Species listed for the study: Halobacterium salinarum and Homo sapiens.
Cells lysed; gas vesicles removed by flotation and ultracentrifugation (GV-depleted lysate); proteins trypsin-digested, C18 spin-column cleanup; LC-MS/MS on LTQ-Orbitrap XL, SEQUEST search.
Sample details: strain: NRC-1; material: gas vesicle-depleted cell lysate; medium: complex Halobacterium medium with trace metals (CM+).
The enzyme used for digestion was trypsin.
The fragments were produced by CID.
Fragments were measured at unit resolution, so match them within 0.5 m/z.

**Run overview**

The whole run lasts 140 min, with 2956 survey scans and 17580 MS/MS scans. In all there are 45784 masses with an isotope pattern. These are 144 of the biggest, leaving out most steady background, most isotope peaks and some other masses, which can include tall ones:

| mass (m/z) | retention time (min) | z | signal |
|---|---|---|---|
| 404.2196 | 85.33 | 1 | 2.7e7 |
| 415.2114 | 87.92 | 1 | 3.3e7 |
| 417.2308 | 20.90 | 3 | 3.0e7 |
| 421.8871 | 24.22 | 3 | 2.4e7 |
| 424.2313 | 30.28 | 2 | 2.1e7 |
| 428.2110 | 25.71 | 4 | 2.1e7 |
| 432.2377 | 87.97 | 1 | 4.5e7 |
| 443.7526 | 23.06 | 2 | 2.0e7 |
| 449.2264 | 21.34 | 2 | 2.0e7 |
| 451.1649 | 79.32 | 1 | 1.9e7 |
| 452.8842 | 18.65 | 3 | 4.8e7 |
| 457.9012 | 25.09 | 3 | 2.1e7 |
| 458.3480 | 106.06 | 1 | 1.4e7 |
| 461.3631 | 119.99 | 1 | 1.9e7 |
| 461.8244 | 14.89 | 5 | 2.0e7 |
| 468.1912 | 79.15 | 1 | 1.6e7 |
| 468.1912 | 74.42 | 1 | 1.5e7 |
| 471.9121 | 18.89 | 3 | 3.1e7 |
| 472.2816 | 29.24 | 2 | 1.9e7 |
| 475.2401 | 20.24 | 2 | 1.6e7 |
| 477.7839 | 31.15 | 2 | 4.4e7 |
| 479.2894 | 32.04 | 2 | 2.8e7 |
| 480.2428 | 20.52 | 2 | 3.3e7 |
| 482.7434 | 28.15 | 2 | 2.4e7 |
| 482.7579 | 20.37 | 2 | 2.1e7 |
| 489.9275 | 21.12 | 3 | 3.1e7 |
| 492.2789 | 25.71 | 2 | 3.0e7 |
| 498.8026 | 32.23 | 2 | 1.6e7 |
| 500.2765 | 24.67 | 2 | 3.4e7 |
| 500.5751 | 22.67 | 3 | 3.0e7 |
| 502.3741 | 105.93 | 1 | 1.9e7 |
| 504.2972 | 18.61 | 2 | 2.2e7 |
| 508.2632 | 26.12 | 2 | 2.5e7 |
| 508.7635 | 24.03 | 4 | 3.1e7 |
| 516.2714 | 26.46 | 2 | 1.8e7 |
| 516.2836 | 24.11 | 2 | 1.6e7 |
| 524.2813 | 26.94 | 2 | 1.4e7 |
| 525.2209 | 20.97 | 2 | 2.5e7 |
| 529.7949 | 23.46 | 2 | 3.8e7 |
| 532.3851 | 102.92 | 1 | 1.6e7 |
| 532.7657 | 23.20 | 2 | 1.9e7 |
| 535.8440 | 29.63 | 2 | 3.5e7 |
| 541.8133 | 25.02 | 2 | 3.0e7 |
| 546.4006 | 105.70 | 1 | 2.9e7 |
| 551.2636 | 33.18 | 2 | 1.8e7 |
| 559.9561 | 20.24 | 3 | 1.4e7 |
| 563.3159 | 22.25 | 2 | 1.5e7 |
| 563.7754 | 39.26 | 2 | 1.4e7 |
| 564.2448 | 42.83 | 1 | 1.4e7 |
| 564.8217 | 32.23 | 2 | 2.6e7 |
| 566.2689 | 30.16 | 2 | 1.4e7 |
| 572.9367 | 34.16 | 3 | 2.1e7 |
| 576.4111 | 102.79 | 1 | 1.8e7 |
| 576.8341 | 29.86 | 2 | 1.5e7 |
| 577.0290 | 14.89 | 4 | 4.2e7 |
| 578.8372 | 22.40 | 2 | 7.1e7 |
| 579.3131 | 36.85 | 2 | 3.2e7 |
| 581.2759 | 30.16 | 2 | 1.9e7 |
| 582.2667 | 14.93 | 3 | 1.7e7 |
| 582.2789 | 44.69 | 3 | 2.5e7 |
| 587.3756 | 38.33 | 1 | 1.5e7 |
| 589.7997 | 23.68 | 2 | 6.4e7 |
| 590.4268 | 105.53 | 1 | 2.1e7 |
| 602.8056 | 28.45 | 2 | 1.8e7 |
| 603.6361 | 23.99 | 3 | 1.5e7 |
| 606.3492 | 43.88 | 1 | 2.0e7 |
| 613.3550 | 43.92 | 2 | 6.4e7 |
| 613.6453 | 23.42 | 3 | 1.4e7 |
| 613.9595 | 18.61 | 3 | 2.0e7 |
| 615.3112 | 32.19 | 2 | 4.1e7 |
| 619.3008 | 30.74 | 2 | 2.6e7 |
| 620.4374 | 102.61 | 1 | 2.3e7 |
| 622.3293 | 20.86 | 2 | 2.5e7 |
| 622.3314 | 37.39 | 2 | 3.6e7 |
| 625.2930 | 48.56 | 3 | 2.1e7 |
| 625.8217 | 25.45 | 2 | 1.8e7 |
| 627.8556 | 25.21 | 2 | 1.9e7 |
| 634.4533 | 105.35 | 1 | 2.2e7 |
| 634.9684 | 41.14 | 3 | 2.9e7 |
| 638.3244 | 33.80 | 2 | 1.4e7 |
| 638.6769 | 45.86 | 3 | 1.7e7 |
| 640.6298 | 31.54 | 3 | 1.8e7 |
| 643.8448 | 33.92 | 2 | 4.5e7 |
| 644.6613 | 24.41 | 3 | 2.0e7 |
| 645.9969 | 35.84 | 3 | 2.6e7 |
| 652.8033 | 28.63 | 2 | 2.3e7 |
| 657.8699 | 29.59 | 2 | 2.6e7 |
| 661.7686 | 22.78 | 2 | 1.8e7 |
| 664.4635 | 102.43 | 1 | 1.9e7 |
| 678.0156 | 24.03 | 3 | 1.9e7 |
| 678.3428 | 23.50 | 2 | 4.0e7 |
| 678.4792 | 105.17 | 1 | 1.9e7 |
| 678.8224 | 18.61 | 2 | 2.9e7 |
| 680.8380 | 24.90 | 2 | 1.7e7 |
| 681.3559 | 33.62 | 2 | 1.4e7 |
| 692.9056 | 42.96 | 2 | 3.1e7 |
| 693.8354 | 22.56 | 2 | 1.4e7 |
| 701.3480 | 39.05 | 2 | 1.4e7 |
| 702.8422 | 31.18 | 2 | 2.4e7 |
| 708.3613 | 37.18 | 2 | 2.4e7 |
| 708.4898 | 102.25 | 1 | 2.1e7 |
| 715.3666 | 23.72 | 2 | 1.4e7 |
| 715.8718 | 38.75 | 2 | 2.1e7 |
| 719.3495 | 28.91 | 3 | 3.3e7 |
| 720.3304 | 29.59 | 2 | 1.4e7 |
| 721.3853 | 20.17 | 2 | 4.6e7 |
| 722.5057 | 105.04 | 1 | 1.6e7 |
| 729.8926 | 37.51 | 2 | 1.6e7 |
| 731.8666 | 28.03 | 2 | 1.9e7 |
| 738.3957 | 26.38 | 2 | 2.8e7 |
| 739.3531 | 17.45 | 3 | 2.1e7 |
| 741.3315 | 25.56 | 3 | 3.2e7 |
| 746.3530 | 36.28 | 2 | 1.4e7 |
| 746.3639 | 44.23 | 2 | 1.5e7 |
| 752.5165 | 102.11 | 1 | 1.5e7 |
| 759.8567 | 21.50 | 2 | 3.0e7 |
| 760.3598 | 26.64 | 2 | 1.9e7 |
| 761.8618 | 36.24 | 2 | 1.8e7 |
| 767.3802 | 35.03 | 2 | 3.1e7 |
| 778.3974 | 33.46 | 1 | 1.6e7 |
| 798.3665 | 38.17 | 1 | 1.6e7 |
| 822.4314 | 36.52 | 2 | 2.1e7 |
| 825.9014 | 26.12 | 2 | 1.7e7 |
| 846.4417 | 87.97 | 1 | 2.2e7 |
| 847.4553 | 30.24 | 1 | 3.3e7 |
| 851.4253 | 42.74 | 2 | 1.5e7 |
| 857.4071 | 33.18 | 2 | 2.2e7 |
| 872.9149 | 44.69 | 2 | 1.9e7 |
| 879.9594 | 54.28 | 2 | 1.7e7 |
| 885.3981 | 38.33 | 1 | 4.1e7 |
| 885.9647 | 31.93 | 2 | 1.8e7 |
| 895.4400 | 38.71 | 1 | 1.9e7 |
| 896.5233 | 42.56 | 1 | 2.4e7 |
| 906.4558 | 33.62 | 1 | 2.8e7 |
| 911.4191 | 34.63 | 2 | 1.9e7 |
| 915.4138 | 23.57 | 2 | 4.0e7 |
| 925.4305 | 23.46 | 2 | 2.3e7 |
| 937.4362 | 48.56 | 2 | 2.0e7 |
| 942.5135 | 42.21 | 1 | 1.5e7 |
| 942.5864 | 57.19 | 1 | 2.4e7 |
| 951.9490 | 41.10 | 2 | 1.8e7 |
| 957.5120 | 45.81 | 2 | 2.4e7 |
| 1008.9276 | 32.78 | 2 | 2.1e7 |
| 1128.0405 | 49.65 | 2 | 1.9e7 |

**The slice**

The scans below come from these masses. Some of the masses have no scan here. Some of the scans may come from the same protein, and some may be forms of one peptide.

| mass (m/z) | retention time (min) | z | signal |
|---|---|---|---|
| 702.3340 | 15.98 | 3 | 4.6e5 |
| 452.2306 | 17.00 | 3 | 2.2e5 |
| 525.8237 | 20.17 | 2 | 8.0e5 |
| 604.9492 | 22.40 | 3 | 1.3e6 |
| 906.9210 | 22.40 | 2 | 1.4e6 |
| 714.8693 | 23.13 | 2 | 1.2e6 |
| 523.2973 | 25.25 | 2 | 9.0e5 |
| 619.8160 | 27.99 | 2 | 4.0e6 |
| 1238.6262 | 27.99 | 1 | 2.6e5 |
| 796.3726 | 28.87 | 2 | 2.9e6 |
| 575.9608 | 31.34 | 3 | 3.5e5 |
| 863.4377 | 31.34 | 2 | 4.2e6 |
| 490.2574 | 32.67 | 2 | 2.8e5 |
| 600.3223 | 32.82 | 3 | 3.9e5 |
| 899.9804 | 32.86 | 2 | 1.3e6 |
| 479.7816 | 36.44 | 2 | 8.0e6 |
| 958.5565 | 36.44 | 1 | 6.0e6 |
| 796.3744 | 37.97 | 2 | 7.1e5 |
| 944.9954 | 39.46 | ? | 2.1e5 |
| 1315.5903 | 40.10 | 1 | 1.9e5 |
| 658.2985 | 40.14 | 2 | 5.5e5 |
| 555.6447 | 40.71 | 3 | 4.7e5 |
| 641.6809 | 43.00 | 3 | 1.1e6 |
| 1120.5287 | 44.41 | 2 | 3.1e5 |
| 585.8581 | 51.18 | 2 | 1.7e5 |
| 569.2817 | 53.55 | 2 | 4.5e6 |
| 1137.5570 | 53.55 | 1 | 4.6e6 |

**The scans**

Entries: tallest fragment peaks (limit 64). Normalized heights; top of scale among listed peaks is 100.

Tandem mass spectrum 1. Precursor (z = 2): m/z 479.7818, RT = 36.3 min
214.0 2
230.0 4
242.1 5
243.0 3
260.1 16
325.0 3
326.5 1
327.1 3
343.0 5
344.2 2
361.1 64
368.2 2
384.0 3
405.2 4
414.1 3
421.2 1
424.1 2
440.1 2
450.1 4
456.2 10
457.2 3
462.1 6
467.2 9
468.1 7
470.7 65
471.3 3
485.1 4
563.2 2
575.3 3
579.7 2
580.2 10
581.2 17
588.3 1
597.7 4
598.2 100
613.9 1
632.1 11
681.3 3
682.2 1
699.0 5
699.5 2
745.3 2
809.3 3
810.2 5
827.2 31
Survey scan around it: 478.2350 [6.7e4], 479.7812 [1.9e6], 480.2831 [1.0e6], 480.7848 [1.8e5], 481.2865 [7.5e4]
Peak annotations:
- y2, 260.1
- b3, 327.1
- y3-H2O, 343.0
- y3, 361.1
- b4, 384.0
- y4-H2O, 456.2
- y4-H2O 13C, 457.2
- b5-H2O, 467.2
- p-H2O(2+), 470.7
- b5, 485.1
- y5, 575.3
- b6-H2O, 580.2
- b6-NH3, 581.2
- b6, 598.2
- y6, 632.1
- b7-H2O, 681.3
- b8-H2O, 809.3
- b8-NH3, 810.2
- b8, 827.2
Sequence: VNIGTITQL (99%)
Source protein: Glycolaldehyde reductase (VNG_6270G, Q9HHR2)

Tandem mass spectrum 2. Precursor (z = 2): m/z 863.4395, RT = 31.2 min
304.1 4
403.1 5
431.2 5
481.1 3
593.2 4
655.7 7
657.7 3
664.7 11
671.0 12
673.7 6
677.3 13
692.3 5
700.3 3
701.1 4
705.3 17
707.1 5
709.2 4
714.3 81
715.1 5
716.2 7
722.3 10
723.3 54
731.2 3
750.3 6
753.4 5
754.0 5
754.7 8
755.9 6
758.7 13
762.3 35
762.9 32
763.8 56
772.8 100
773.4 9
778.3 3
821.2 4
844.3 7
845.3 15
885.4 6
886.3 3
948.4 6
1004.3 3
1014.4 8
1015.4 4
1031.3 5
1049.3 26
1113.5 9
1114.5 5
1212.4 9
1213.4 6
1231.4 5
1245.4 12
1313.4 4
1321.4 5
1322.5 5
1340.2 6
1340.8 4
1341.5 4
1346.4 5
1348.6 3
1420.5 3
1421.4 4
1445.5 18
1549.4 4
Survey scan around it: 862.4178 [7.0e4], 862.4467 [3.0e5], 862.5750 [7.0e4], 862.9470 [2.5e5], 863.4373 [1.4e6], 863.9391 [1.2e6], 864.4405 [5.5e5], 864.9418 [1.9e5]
Peak annotations:
- y4, 481.1
- b13-H2O(2+), 664.7
- y6, 677.3
- b7, 722.3
- b14(2+), 723.3
- y14(2+), 750.3
- b15-H2O(2+), 763.8
- b15(2+), 772.8
- y7, 778.3
- b9, 948.4
- y9, 1004.3
- b10-H2O, 1031.3
- b10, 1049.3
- b12, 1245.4
- y12, 1313.4
- b13, 1346.4
- b14, 1445.5
Sequence: LLADGHDPETPVTVVY (99%)
Source protein: Cobalamin biosynthesis (cbiF, Q9HPN2)

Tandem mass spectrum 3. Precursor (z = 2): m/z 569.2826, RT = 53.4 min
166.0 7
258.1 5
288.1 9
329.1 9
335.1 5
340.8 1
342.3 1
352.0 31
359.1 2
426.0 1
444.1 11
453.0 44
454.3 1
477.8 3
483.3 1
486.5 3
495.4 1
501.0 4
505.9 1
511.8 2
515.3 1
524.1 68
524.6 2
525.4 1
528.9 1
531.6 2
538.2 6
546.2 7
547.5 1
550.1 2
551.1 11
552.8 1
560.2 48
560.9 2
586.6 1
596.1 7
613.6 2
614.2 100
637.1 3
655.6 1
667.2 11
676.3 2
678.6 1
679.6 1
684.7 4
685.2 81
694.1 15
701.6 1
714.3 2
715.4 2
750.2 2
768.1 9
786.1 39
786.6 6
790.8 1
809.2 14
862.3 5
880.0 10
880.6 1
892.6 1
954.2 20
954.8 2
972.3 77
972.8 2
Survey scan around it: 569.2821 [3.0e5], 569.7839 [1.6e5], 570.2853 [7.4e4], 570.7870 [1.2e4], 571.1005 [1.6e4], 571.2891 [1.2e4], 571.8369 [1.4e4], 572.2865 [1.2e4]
Peak annotations:
- y1, 166.0
- b3, 258.1
- b4, 329.1
- y2, 352.0
- b5, 444.1
- y3, 453.0
- b6, 501.0
- y4, 524.1
- p-H2O(2+), 560.2
- b7-H2O, 596.1
- b7, 614.2
- y5, 637.1
- b8-H2O, 667.2
- b8, 685.2
- y6, 694.1
- b9-H2O, 768.1
- b9, 786.1
- y7, 809.2
- y8-H2O, 862.3
- b10-H2O, 954.2
- b10, 972.3
Sequence: SGIADGLATWF (99%)
Source protein: Glycolaldehyde reductase (VNG_6270G, Q9HHR2)

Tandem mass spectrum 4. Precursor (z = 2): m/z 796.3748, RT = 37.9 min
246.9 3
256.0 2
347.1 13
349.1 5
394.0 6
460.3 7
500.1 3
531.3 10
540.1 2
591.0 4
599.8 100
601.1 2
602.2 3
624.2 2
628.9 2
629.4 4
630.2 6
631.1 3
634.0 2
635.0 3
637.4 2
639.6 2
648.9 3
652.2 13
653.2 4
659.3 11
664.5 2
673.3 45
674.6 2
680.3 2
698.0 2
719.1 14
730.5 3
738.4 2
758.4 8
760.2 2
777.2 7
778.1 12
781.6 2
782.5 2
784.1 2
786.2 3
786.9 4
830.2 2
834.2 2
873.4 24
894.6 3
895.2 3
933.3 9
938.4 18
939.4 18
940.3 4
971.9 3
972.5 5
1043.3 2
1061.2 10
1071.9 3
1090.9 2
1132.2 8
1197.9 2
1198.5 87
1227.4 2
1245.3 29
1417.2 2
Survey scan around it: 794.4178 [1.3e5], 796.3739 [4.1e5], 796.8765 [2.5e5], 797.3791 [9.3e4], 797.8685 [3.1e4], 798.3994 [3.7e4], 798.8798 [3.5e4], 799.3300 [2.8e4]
Peak annotations:
- b2, 246.9
- y3, 347.1
- b3, 394.0
- y4, 460.3
- y5, 531.3
- y11(2+), 599.8
- b5-H2O, 602.2
- y6, 659.3
- y12(2+), 673.3
- b6, 719.1
- y7, 758.4
- b7, 834.2
- y8, 873.4
- b8, 933.3
- y9, 972.5
- b9-H2O, 1043.3
- b9, 1061.2
- b10, 1132.2
- y11, 1198.5
- b11-H2O, 1227.4
- b11, 1245.3
Sequence: DMFPEVDVQAIGDR (99%)
Source protein: Phosphate-specific transport system accessory protein PhoU (phoU2, A0A510N4Q2)

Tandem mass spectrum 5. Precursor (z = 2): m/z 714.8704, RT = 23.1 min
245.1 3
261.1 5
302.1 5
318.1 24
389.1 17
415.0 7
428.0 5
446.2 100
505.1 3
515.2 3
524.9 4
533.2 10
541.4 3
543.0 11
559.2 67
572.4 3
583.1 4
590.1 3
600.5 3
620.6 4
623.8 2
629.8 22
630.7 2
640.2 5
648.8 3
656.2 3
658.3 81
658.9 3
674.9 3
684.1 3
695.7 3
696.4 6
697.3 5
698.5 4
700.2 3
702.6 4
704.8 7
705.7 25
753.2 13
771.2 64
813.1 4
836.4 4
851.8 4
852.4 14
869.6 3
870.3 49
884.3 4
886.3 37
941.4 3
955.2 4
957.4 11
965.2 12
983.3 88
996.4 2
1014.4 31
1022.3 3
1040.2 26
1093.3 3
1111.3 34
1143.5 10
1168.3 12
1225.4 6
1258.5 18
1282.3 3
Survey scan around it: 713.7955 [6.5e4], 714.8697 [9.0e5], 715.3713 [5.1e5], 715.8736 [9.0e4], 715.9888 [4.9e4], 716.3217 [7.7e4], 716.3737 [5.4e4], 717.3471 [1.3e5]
Peak annotations:
- y3, 261.1
- y4, 318.1
- y5, 389.1
- b4, 415.0
- y6-H2O, 428.0
- y6, 446.2
- a6, 515.2
- b6-H2O, 524.9
- b6, 543.0
- y7, 559.2
- y13(2+), 572.4
- y14(2+), 629.8
- y8, 658.3
- p-H2O(2+), 705.7
- b8-H2O, 753.2
- y9 or b8, 771.2
- b9-H2O, 852.4
- b9, 870.3
- y10, 886.3
- y11, 957.4
- b10-H2O, 965.2
- b10, 983.3
- y12-H2O, 996.4
- y12, 1014.4
- b11-H2O, 1022.3
- b11, 1040.2
- b12-H2O, 1093.3
- b12, 1111.3
- y13, 1143.5
- b13, 1168.3
- b14, 1225.4
- y14, 1258.5
- b15, 1282.3
Sequence: AVDEGADIVIGAGGGK (99%)
Source protein: Glycolaldehyde reductase (VNG_6270G, Q9HHR2)

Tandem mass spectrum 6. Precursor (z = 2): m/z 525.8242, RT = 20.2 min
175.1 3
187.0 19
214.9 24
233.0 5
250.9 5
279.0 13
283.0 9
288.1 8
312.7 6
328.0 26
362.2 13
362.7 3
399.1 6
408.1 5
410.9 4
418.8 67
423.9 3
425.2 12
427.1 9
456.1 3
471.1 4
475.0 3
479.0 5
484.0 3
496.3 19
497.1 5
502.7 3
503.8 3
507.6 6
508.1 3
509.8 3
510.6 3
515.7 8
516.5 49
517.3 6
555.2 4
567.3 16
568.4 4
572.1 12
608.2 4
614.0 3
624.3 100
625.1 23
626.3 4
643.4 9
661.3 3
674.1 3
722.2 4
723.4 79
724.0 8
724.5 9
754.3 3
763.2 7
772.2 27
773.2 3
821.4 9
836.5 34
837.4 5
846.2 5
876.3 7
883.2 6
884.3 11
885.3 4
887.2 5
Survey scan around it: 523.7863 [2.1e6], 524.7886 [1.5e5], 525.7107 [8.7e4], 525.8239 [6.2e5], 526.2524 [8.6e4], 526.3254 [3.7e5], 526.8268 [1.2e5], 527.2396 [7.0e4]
Peak annotations:
- y1, 175.1
- a2, 187.0
- y2, 288.1
- b3, 328.0
- y7(2+), 362.2
- y8(2+), 418.8
- y3, 425.2
- y4, 496.3
- y4 13C, 497.1
- p-H2O(2+), 516.5
- b6, 555.2
- y5, 567.3
- y5 13C, 568.4
- y6, 624.3
- y6 13C, 625.1
- y7, 723.4
- y8, 836.5
- y8 13C, 837.4
Sequence: TLIVGAAHLR (99%)
Source protein: Large ribosomal subunit protein eL21 (rpl21e, Q9HQG8)

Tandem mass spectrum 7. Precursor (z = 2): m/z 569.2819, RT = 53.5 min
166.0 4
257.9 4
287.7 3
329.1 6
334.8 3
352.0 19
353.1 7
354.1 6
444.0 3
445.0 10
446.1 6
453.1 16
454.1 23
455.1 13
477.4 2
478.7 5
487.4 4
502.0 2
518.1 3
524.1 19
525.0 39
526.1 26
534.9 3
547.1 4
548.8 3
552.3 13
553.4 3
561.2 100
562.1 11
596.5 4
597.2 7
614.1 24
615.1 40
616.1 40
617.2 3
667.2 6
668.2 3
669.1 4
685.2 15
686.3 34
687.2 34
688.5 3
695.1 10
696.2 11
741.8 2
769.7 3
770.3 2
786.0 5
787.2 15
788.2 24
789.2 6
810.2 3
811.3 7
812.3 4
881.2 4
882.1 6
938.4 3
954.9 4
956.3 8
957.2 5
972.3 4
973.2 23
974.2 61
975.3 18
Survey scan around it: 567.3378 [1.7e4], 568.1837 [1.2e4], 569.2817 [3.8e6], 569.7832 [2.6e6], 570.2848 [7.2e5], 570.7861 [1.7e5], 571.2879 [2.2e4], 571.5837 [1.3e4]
Same precursor as scan 3 and at about the same time. Shared peaks include scan 3's b5, b7, b8, b10, y1, y2, y3 and y4.
Peak annotations:
- y1, 166.0
- b3, 257.9
- b4, 329.1
- y2, 352.0
- b5, 444.0
- y3, 453.1
- y4, 524.1
- p-NH3(2+), 561.2
- b7, 614.1
- b8-H2O, 667.2
- b8-H2O 13C, 668.2
- b8, 685.2
- b10, 972.3
Sequence: SGIADGLATWF (99%)
Source protein: Glycolaldehyde reductase (VNG_6270G, Q9HHR2)

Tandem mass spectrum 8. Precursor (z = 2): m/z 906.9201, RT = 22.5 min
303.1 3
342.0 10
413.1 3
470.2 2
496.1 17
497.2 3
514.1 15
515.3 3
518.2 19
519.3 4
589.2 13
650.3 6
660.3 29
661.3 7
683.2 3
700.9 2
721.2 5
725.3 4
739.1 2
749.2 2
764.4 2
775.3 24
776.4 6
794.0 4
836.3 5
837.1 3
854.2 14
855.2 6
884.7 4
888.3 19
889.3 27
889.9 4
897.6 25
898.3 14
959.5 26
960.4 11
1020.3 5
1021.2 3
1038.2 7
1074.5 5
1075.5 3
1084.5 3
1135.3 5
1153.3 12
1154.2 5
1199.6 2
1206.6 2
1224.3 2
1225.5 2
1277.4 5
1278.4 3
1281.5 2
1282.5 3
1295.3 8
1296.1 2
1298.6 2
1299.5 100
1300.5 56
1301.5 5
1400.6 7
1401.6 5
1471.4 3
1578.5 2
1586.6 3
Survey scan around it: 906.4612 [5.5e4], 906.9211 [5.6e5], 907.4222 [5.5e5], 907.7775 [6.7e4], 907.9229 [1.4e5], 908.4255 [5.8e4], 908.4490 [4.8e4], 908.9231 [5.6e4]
Peak annotations:
- y2, 303.1
- b3, 342.0
- b4, 413.1
- b5-H2O, 496.1
- b5-H2O 13C, 497.2
- b5, 514.1
- y4, 518.2
- y4 13C, 519.3
- y5, 589.2
- y12(2+), 650.3
- y6, 660.3
- y6 13C, 661.3
- y13(2+), 700.9
- b7-H2O, 721.2
- b7, 739.1
- y7, 775.3
- y7 13C, 776.4
- y15(2+), 794.0
- b8-H2O, 836.3
- b8, 854.2
- b8 13C, 855.2
- y8, 888.3
- p-H2O(2+), 897.6
- y9, 959.5
- y9 13C, 960.4
- b10-H2O, 1020.3
- b10-H2O 13C, 1021.2
- b10, 1038.2
- y10, 1074.5
- y10 13C, 1075.5
- b11, 1153.3
- b11 13C, 1154.2
- b12, 1224.3
- b12 13C, 1225.5
- b13-H2O, 1277.4
- y12-H2O, 1281.5
- y12-NH3, 1282.5
- y12, 1299.5
- y12 13C, 1300.5
- y13, 1400.6
- y13 13C, 1401.6
- y15, 1586.6
Sequence: PEDATPQDAIDAASQQR (99%)
Source protein: Cobalamin biosynthesis (cbiF, Q9HPN2)

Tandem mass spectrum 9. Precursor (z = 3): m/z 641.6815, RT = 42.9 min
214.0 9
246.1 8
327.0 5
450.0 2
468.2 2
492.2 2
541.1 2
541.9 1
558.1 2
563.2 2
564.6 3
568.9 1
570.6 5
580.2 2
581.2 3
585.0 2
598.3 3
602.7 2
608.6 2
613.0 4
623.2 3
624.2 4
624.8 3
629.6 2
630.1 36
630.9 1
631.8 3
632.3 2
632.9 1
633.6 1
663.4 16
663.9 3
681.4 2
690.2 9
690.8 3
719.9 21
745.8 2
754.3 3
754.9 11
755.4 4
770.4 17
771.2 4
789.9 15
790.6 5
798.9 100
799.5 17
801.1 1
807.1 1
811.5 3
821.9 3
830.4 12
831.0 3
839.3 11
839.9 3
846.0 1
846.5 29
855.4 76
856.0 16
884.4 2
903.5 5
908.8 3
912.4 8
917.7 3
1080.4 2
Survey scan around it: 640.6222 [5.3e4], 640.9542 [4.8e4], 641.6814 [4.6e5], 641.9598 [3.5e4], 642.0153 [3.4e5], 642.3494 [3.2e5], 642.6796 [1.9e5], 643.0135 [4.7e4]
Peak annotations:
- b2, 214.0
- y2, 246.1
- b3, 327.0
- b6-NH3, 581.2
- b6, 598.3
- y11(2+), 613.0
- y6-H2O, 624.2
- b12-H2O(2+), 632.3
- y12(2+), 663.4
- y13(2+), 719.9
- y7-NH3, 754.3
- y14(2+), 770.4
- y15-H2O(2+), 789.9
- y15(2+), 798.9
- b16-H2O(2+), 830.4
- b16(2+), 839.3
- y16-H2O(2+), 846.5
- y16(2+), 855.4
Sequence: VNIGTITQLVLEGHSDAR (99%)
Source protein: Glycolaldehyde reductase (VNG_6270G, Q9HHR2)

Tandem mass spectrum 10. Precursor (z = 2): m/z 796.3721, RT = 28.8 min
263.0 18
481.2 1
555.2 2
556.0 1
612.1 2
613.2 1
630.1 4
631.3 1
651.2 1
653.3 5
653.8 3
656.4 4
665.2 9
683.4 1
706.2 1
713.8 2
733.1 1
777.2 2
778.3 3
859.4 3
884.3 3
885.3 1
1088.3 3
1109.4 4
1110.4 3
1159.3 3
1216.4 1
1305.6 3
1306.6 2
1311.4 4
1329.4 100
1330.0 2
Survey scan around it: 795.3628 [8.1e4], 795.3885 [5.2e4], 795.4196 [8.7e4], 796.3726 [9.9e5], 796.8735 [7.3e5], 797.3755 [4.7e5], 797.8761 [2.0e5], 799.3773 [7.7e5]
Peak annotations:
- y2 or b2, 263.0
- y13(2+) or b13(2+), 665.2
- b8, 859.4
- b10, 1088.3
- b11, 1159.3
- b12, 1216.4
- y13, 1329.4
Sequence: VYDHTAGDTQAGIPF (99%)
Source protein: Cobalamin biosynthesis (cbiF, Q9HPN2)

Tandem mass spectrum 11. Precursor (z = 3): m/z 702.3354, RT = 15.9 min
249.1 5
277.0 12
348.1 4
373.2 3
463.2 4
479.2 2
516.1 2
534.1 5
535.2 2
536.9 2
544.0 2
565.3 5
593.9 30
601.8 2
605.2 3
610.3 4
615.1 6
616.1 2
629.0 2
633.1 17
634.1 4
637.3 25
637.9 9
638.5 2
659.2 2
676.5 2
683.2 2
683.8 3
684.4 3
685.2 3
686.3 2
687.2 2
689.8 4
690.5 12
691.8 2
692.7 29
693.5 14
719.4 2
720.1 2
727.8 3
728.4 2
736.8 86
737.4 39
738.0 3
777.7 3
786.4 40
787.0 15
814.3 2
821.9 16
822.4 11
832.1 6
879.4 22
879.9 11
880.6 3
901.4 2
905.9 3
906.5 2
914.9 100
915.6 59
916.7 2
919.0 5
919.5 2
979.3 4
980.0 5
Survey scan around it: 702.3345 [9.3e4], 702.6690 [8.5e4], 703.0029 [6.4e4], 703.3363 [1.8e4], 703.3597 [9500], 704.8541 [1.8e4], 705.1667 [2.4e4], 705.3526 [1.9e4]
Peak annotations:
- a2, 249.1
- b2, 277.0
- b3, 348.1
- y3, 373.2
- b4, 463.2
- b5, 534.1
- b5 13C, 535.2
- y11(2+), 565.3
- y12(2+), 593.9
- b6, 633.1
- b6 13C, 634.1
- y13(2+), 637.3
- y14-NH3(2+) or y14-H2O(2+), 692.7
- y15(2+), 736.8
- y16(2+), 786.4
- y17(2+), 821.9
- b8, 832.1
- y18(2+), 879.4
- y19(2+), 914.9
- b19(2+), 915.6
- y20(2+), 979.3
Sequence: FEADAVAQSGGDNEVGGKPTR (99%)
Source protein: Glycolaldehyde reductase (VNG_6270G, Q9HHR2)

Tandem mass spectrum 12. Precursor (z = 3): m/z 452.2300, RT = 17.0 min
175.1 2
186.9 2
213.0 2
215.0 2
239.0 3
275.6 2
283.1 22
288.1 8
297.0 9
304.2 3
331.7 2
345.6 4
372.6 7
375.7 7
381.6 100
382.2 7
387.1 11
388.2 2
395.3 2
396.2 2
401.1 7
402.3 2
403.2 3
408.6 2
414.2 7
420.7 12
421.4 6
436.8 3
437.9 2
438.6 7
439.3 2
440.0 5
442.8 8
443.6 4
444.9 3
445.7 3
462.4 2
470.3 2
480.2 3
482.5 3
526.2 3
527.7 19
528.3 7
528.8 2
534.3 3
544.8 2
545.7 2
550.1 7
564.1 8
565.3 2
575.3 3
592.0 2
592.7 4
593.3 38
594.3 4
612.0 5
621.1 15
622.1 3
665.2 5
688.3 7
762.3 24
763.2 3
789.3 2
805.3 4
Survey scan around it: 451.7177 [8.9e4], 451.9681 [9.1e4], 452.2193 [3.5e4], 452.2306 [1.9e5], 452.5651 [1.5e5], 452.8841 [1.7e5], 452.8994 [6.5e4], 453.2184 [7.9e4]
Peak annotations:
- y1, 175.1
- b6-H2O(2+), 288.1
- b6(2+), 297.0
- y2, 304.2
- y6(2+), 381.6
- b5, 480.2
- y4, 550.1
- y11(2+), 621.1
- y5, 665.2
- y6, 762.3
- y6 13C, 763.2
- b8, 805.3
Sequence: LGTHAIPDVM[Oxidation]ER (99%)
Source protein: Cobalamin biosynthesis (cbiF, Q9HPN2)

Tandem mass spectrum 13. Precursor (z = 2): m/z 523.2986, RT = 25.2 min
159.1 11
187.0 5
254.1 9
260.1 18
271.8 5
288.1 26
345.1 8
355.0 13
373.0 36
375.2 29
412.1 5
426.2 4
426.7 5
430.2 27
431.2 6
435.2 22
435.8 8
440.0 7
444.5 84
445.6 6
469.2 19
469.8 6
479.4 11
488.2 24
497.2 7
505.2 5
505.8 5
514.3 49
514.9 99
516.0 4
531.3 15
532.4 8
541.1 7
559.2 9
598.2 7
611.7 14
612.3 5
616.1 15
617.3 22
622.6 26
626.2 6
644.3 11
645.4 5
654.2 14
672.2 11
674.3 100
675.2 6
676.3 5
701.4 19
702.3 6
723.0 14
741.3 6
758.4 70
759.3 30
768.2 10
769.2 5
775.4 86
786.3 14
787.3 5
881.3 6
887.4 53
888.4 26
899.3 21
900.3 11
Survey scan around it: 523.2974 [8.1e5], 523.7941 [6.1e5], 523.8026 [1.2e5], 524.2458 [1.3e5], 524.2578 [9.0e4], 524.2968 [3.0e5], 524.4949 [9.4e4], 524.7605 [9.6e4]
Peak annotations:
- b2, 159.1
- y2 or a3, 260.1
- b3, 288.1
- b4, 345.1
- y3, 373.0
- y4-H2O, 412.1
- y4, 430.2
- y4 13C, 431.2
- y9(2+), 444.5
- b6-H2O, 497.2
- p-H2O(2+), 514.3
- y5, 531.3
- b7-H2O, 598.2
- b7, 616.1
- y6, 644.3
- y6 13C, 645.4
- y7, 701.4
- y7 13C, 702.3
- y8-NH3, 741.3
- y8, 758.4
- y8 13C, 759.3
- b9-H2O, 768.2
- b9-H2O 13C, 769.2
- b9, 786.3
- b9 13C, 787.3
- b10-H2O, 881.3
- y9, 887.4
- y9 13C, 888.4
- b10, 899.3
- b10 13C, 900.3
Sequence: SAEGGLTGIIK (99%)
Source protein: DUF124 family protein (VNG_0533H, Q9HRV1)

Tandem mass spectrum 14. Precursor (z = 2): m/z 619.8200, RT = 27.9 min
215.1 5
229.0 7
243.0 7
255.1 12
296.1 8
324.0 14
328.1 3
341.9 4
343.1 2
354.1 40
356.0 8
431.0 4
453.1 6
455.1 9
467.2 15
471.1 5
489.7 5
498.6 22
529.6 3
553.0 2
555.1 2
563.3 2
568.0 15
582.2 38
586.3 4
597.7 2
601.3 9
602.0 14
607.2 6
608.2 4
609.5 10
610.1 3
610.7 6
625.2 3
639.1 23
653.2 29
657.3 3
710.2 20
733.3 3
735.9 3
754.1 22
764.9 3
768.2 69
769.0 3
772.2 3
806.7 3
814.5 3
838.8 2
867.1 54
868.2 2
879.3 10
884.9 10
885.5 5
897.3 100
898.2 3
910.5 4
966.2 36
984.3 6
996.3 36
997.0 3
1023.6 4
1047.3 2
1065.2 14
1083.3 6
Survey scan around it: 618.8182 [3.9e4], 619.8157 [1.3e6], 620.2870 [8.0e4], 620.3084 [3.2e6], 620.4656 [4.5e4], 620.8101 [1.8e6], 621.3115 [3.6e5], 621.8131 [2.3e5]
Peak annotations:
- a2, 215.1
- b2, 243.0
- y2, 255.1
- b3-H2O, 324.0
- b3, 341.9
- y3, 354.1
- b4-H2O, 453.1
- y4, 467.2
- b4, 471.1
- y9(2+), 498.6
- y5, 582.2
- b6-H2O, 639.1
- y6, 653.2
- b6, 657.3
- b7-H2O, 754.1
- y7, 768.2
- y7 13C, 769.0
- b7, 772.2
- y8-H2O, 879.3
- y8, 897.3
- y8 13C, 898.2
- b9, 984.3
- y9, 996.3
- b10, 1083.3
Sequence: ELVEDADLVVH (90%)
Source protein: Cobalamin biosynthesis (cbiF, Q9HPN2)

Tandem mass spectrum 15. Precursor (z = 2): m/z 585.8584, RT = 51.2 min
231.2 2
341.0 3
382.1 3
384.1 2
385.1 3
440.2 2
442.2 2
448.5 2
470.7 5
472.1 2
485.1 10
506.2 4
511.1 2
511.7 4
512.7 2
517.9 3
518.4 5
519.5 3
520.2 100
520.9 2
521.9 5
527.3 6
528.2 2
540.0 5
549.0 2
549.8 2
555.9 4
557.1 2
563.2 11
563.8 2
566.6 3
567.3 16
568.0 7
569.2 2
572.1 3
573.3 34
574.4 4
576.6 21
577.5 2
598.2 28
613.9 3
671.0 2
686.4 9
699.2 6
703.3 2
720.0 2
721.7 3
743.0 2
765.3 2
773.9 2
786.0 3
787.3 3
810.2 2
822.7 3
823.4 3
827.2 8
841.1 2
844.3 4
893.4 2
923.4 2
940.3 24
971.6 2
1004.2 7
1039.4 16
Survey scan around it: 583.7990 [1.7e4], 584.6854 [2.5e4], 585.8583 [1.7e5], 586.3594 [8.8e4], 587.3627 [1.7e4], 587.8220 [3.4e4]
Relative to scan 1, this peptide measures about 212.15 Da heavier. Shared peaks include that scan's b4, b5, b6 and b8. Shifted by that mass: that scan's y2 to 472.1 (y4 here), y3 to 573.3 (y5 here), y5 to 787.3 (y7 here), y6 to 844.3 (y8 here).
Peak annotations:
- b4, 384.1
- y4, 472.1
- b5, 485.1
- y5, 573.3
- y5 13C, 574.4
- p-H2O(2+), 576.6
- b6, 598.2
- y6, 686.4
- b7, 699.2
- y7, 787.3
- b8-NH3, 810.2
- b8, 827.2
- y8, 844.3
- b9, 940.3
- b10, 1039.4
Sequence: VNIGTITQLVL (99%)
Source protein: Glycolaldehyde reductase (VNG_6270G, Q9HHR2)

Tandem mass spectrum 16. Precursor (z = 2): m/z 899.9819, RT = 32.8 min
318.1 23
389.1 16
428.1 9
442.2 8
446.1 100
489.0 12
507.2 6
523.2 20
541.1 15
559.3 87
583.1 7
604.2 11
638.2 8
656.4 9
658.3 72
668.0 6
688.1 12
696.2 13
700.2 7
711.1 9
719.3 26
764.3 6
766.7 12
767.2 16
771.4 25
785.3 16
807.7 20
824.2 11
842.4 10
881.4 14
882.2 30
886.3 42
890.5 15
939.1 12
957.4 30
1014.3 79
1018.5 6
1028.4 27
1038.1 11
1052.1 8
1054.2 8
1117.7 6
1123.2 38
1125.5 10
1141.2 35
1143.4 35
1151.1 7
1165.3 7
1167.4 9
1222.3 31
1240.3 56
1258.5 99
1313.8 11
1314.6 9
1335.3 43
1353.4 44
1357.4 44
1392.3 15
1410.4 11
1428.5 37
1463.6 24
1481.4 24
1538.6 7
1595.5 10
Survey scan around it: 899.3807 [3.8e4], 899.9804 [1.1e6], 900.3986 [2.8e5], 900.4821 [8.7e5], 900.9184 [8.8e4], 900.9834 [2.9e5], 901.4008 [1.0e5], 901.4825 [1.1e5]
Relative to scan 5, the neutral mass is about 370.22 Da heavier. The peaks in common include that scan's y6, y7, y8, y10, y11, y12, y13 and y14. Shifted by that mass: that scan's b4 to 785.3 (b8 here), b9 to 1240.3 (b13 here), b10 to 1353.4 (b14 here), b13 to 1538.6 (b17 here), b14 to 1595.5 (b18 here).
Peak annotations:
- y4, 318.1
- y5, 389.1
- y6-H2O, 428.1
- b5, 442.2
- y6, 446.1
- b6-H2O, 523.2
- b6, 541.1
- y7, 559.3
- b7-H2O, 638.2
- b7, 656.4
- y8, 658.3
- y17(2+), 764.3
- b8-H2O, 767.2
- y9, 771.4
- b8, 785.3
- y18(2+), 807.7
- b9-H2O, 824.2
- b9, 842.4
- y10, 886.3
- y11, 957.4
- y12, 1014.3
- b11, 1028.4
- y13-H2O, 1125.5
- b12, 1141.2
- y13, 1143.4
- b13, 1240.3
- y14, 1258.5
- b14, 1353.4
- y15, 1357.4
- y16, 1428.5
- b16-H2O, 1463.6
- b17, 1538.6
- b18, 1595.5
Sequence: IASVAVDEGADIVIGAGGGK (99%)
Source protein: Glycolaldehyde reductase (VNG_6270G, Q9HHR2)

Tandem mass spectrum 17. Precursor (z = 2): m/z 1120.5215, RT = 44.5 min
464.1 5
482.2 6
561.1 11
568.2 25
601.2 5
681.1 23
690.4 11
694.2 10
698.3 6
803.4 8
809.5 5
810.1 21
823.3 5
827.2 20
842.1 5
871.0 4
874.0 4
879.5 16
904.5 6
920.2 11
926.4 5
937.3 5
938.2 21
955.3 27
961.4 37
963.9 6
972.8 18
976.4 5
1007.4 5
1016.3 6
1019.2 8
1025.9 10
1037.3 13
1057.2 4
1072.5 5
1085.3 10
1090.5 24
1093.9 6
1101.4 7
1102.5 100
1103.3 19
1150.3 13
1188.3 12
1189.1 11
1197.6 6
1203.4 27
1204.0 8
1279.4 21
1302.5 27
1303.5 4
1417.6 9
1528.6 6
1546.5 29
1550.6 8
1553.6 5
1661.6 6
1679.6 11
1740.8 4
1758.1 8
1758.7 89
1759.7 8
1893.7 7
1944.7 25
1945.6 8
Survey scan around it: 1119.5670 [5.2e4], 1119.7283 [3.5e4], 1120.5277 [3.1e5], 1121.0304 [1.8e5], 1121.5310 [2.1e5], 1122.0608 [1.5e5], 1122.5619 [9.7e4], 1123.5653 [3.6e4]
Peak annotations:
- b4-H2O, 464.1
- b4, 482.2
- y5 or b5-H2O, 561.1
- y6, 690.4
- b6, 694.2
- y7, 803.4
- b7, 823.3
- y8, 904.5
- b8-H2O, 920.2
- b8, 938.2
- y9, 961.4
- y17-H2O(2+), 963.9
- y17(2+), 972.8
- y18-H2O(2+), 1007.4
- y18(2+), 1016.3
- b9-H2O, 1019.2
- b9, 1037.3
- y10-H2O, 1072.5
- y10, 1090.5
- b10, 1150.3
- y11, 1203.4
- b11, 1279.4
- y12, 1302.5
- y12 13C, 1303.5
- y13, 1417.6
- y14-H2O, 1528.6
- y14, 1546.5
- b14, 1550.6
- b15, 1679.6
- y16-H2O, 1740.8
- y16, 1758.7
- y16 13C, 1759.7
- b17, 1893.7
- y17, 1944.7
- y17 13C, 1945.6
Sequence: HASWPDEDVIEGTIETIGDR (99%)
Source protein: Cobalamin biosynthesis (cbiF, Q9HPN2)

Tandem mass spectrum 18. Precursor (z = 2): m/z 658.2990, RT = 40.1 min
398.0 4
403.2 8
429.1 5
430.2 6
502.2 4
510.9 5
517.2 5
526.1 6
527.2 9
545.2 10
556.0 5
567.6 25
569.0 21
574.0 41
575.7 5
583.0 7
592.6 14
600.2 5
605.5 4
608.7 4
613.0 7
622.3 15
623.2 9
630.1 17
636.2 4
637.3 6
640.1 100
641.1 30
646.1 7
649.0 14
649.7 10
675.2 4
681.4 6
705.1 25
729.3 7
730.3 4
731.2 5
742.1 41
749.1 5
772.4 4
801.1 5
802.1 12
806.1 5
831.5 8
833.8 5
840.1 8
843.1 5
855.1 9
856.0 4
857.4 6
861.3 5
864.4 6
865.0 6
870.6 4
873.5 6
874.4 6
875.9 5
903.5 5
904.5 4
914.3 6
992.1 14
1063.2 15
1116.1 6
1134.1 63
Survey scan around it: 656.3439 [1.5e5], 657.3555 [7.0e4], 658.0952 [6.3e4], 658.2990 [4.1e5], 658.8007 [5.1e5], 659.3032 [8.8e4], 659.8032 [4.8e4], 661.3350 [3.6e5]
Peak annotations:
- y5, 526.1
- b5-H2O, 556.0
- b5, 574.0
- p-H2O(2+), 649.0
- b6, 675.2
- y7, 742.1
- b8-H2O, 843.1
- b8, 861.3
- b9, 992.1
- b10, 1063.2
- b11, 1134.1
Sequence: TIEMVTDAMAAY (99%)
Source protein: Phosphate-specific transport system accessory protein PhoU (phoU2, A0A510N4Q2)

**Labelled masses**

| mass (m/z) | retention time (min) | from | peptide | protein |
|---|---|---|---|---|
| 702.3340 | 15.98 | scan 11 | FEADAVAQSGGDNEVGGKPTR | VNG_6270G |
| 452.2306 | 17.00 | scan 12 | LGTHAIPDVM[Oxidation]ER | cbiF |
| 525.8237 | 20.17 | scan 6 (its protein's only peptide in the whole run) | TLIVGAAHLR | rpl21e (rests on one peptide) |
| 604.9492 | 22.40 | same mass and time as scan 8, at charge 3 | PEDATPQDAIDAASQQR | cbiF |
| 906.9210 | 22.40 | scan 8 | PEDATPQDAIDAASQQR | cbiF |
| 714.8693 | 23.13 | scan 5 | AVDEGADIVIGAGGGK | VNG_6270G |
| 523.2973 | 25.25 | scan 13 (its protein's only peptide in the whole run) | SAEGGLTGIIK | DUF124 family protein (Q9HRV1) (rests on one peptide) |
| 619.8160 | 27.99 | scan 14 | ELVEDADLVVH | cbiF |
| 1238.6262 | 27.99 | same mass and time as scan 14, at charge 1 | ELVEDADLVVH | cbiF |
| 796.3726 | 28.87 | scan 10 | VYDHTAGDTQAGIPF | cbiF |
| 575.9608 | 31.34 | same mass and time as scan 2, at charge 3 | LLADGHDPETPVTVVY | cbiF |
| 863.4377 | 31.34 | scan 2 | LLADGHDPETPVTVVY | cbiF |
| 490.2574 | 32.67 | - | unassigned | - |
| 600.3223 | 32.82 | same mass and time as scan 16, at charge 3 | IASVAVDEGADIVIGAGGGK | VNG_6270G |
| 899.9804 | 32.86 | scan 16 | IASVAVDEGADIVIGAGGGK | VNG_6270G |
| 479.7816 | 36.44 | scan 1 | VNIGTITQL | VNG_6270G |
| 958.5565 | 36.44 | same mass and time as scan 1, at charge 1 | VNIGTITQL | VNG_6270G |
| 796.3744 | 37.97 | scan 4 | DMFPEVDVQAIGDR | phoU2 |
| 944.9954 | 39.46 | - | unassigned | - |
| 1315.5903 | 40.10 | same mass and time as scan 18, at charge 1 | TIEMVTDAMAAY | phoU2 |
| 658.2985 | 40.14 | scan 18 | TIEMVTDAMAAY | phoU2 |
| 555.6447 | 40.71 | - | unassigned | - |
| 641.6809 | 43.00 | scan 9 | VNIGTITQLVLEGHSDAR | VNG_6270G |
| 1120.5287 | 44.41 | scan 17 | HASWPDEDVIEGTIETIGDR | cbiF |
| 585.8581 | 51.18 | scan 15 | VNIGTITQLVL | VNG_6270G |
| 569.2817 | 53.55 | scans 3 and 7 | SGIADGLATWF | VNG_6270G |
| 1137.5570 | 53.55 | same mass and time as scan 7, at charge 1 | SGIADGLATWF | VNG_6270G |

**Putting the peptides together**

- Scans 1, 3, 5, 7, 9, 11, 15 and 16: 7 peptides of Glycolaldehyde reductase (VNG_6270G, Q9HHR2). These scans cover residues 76-95, 167-197 and 275-292 of its 365 residues.
- Scans 2, 8, 10, 12, 14 and 17: 6 peptides of Cobalamin biosynthesis (cbiF, Q9HPN2). These scans cover residues 2-18, 26-40, 57-67 and 200-247 of its 288 residues.
- Scans 4 and 18: 2 peptides of Phosphate-specific transport system accessory protein PhoU (phoU2, A0A510N4Q2). These scans cover residues 111-136 of its 226 residues.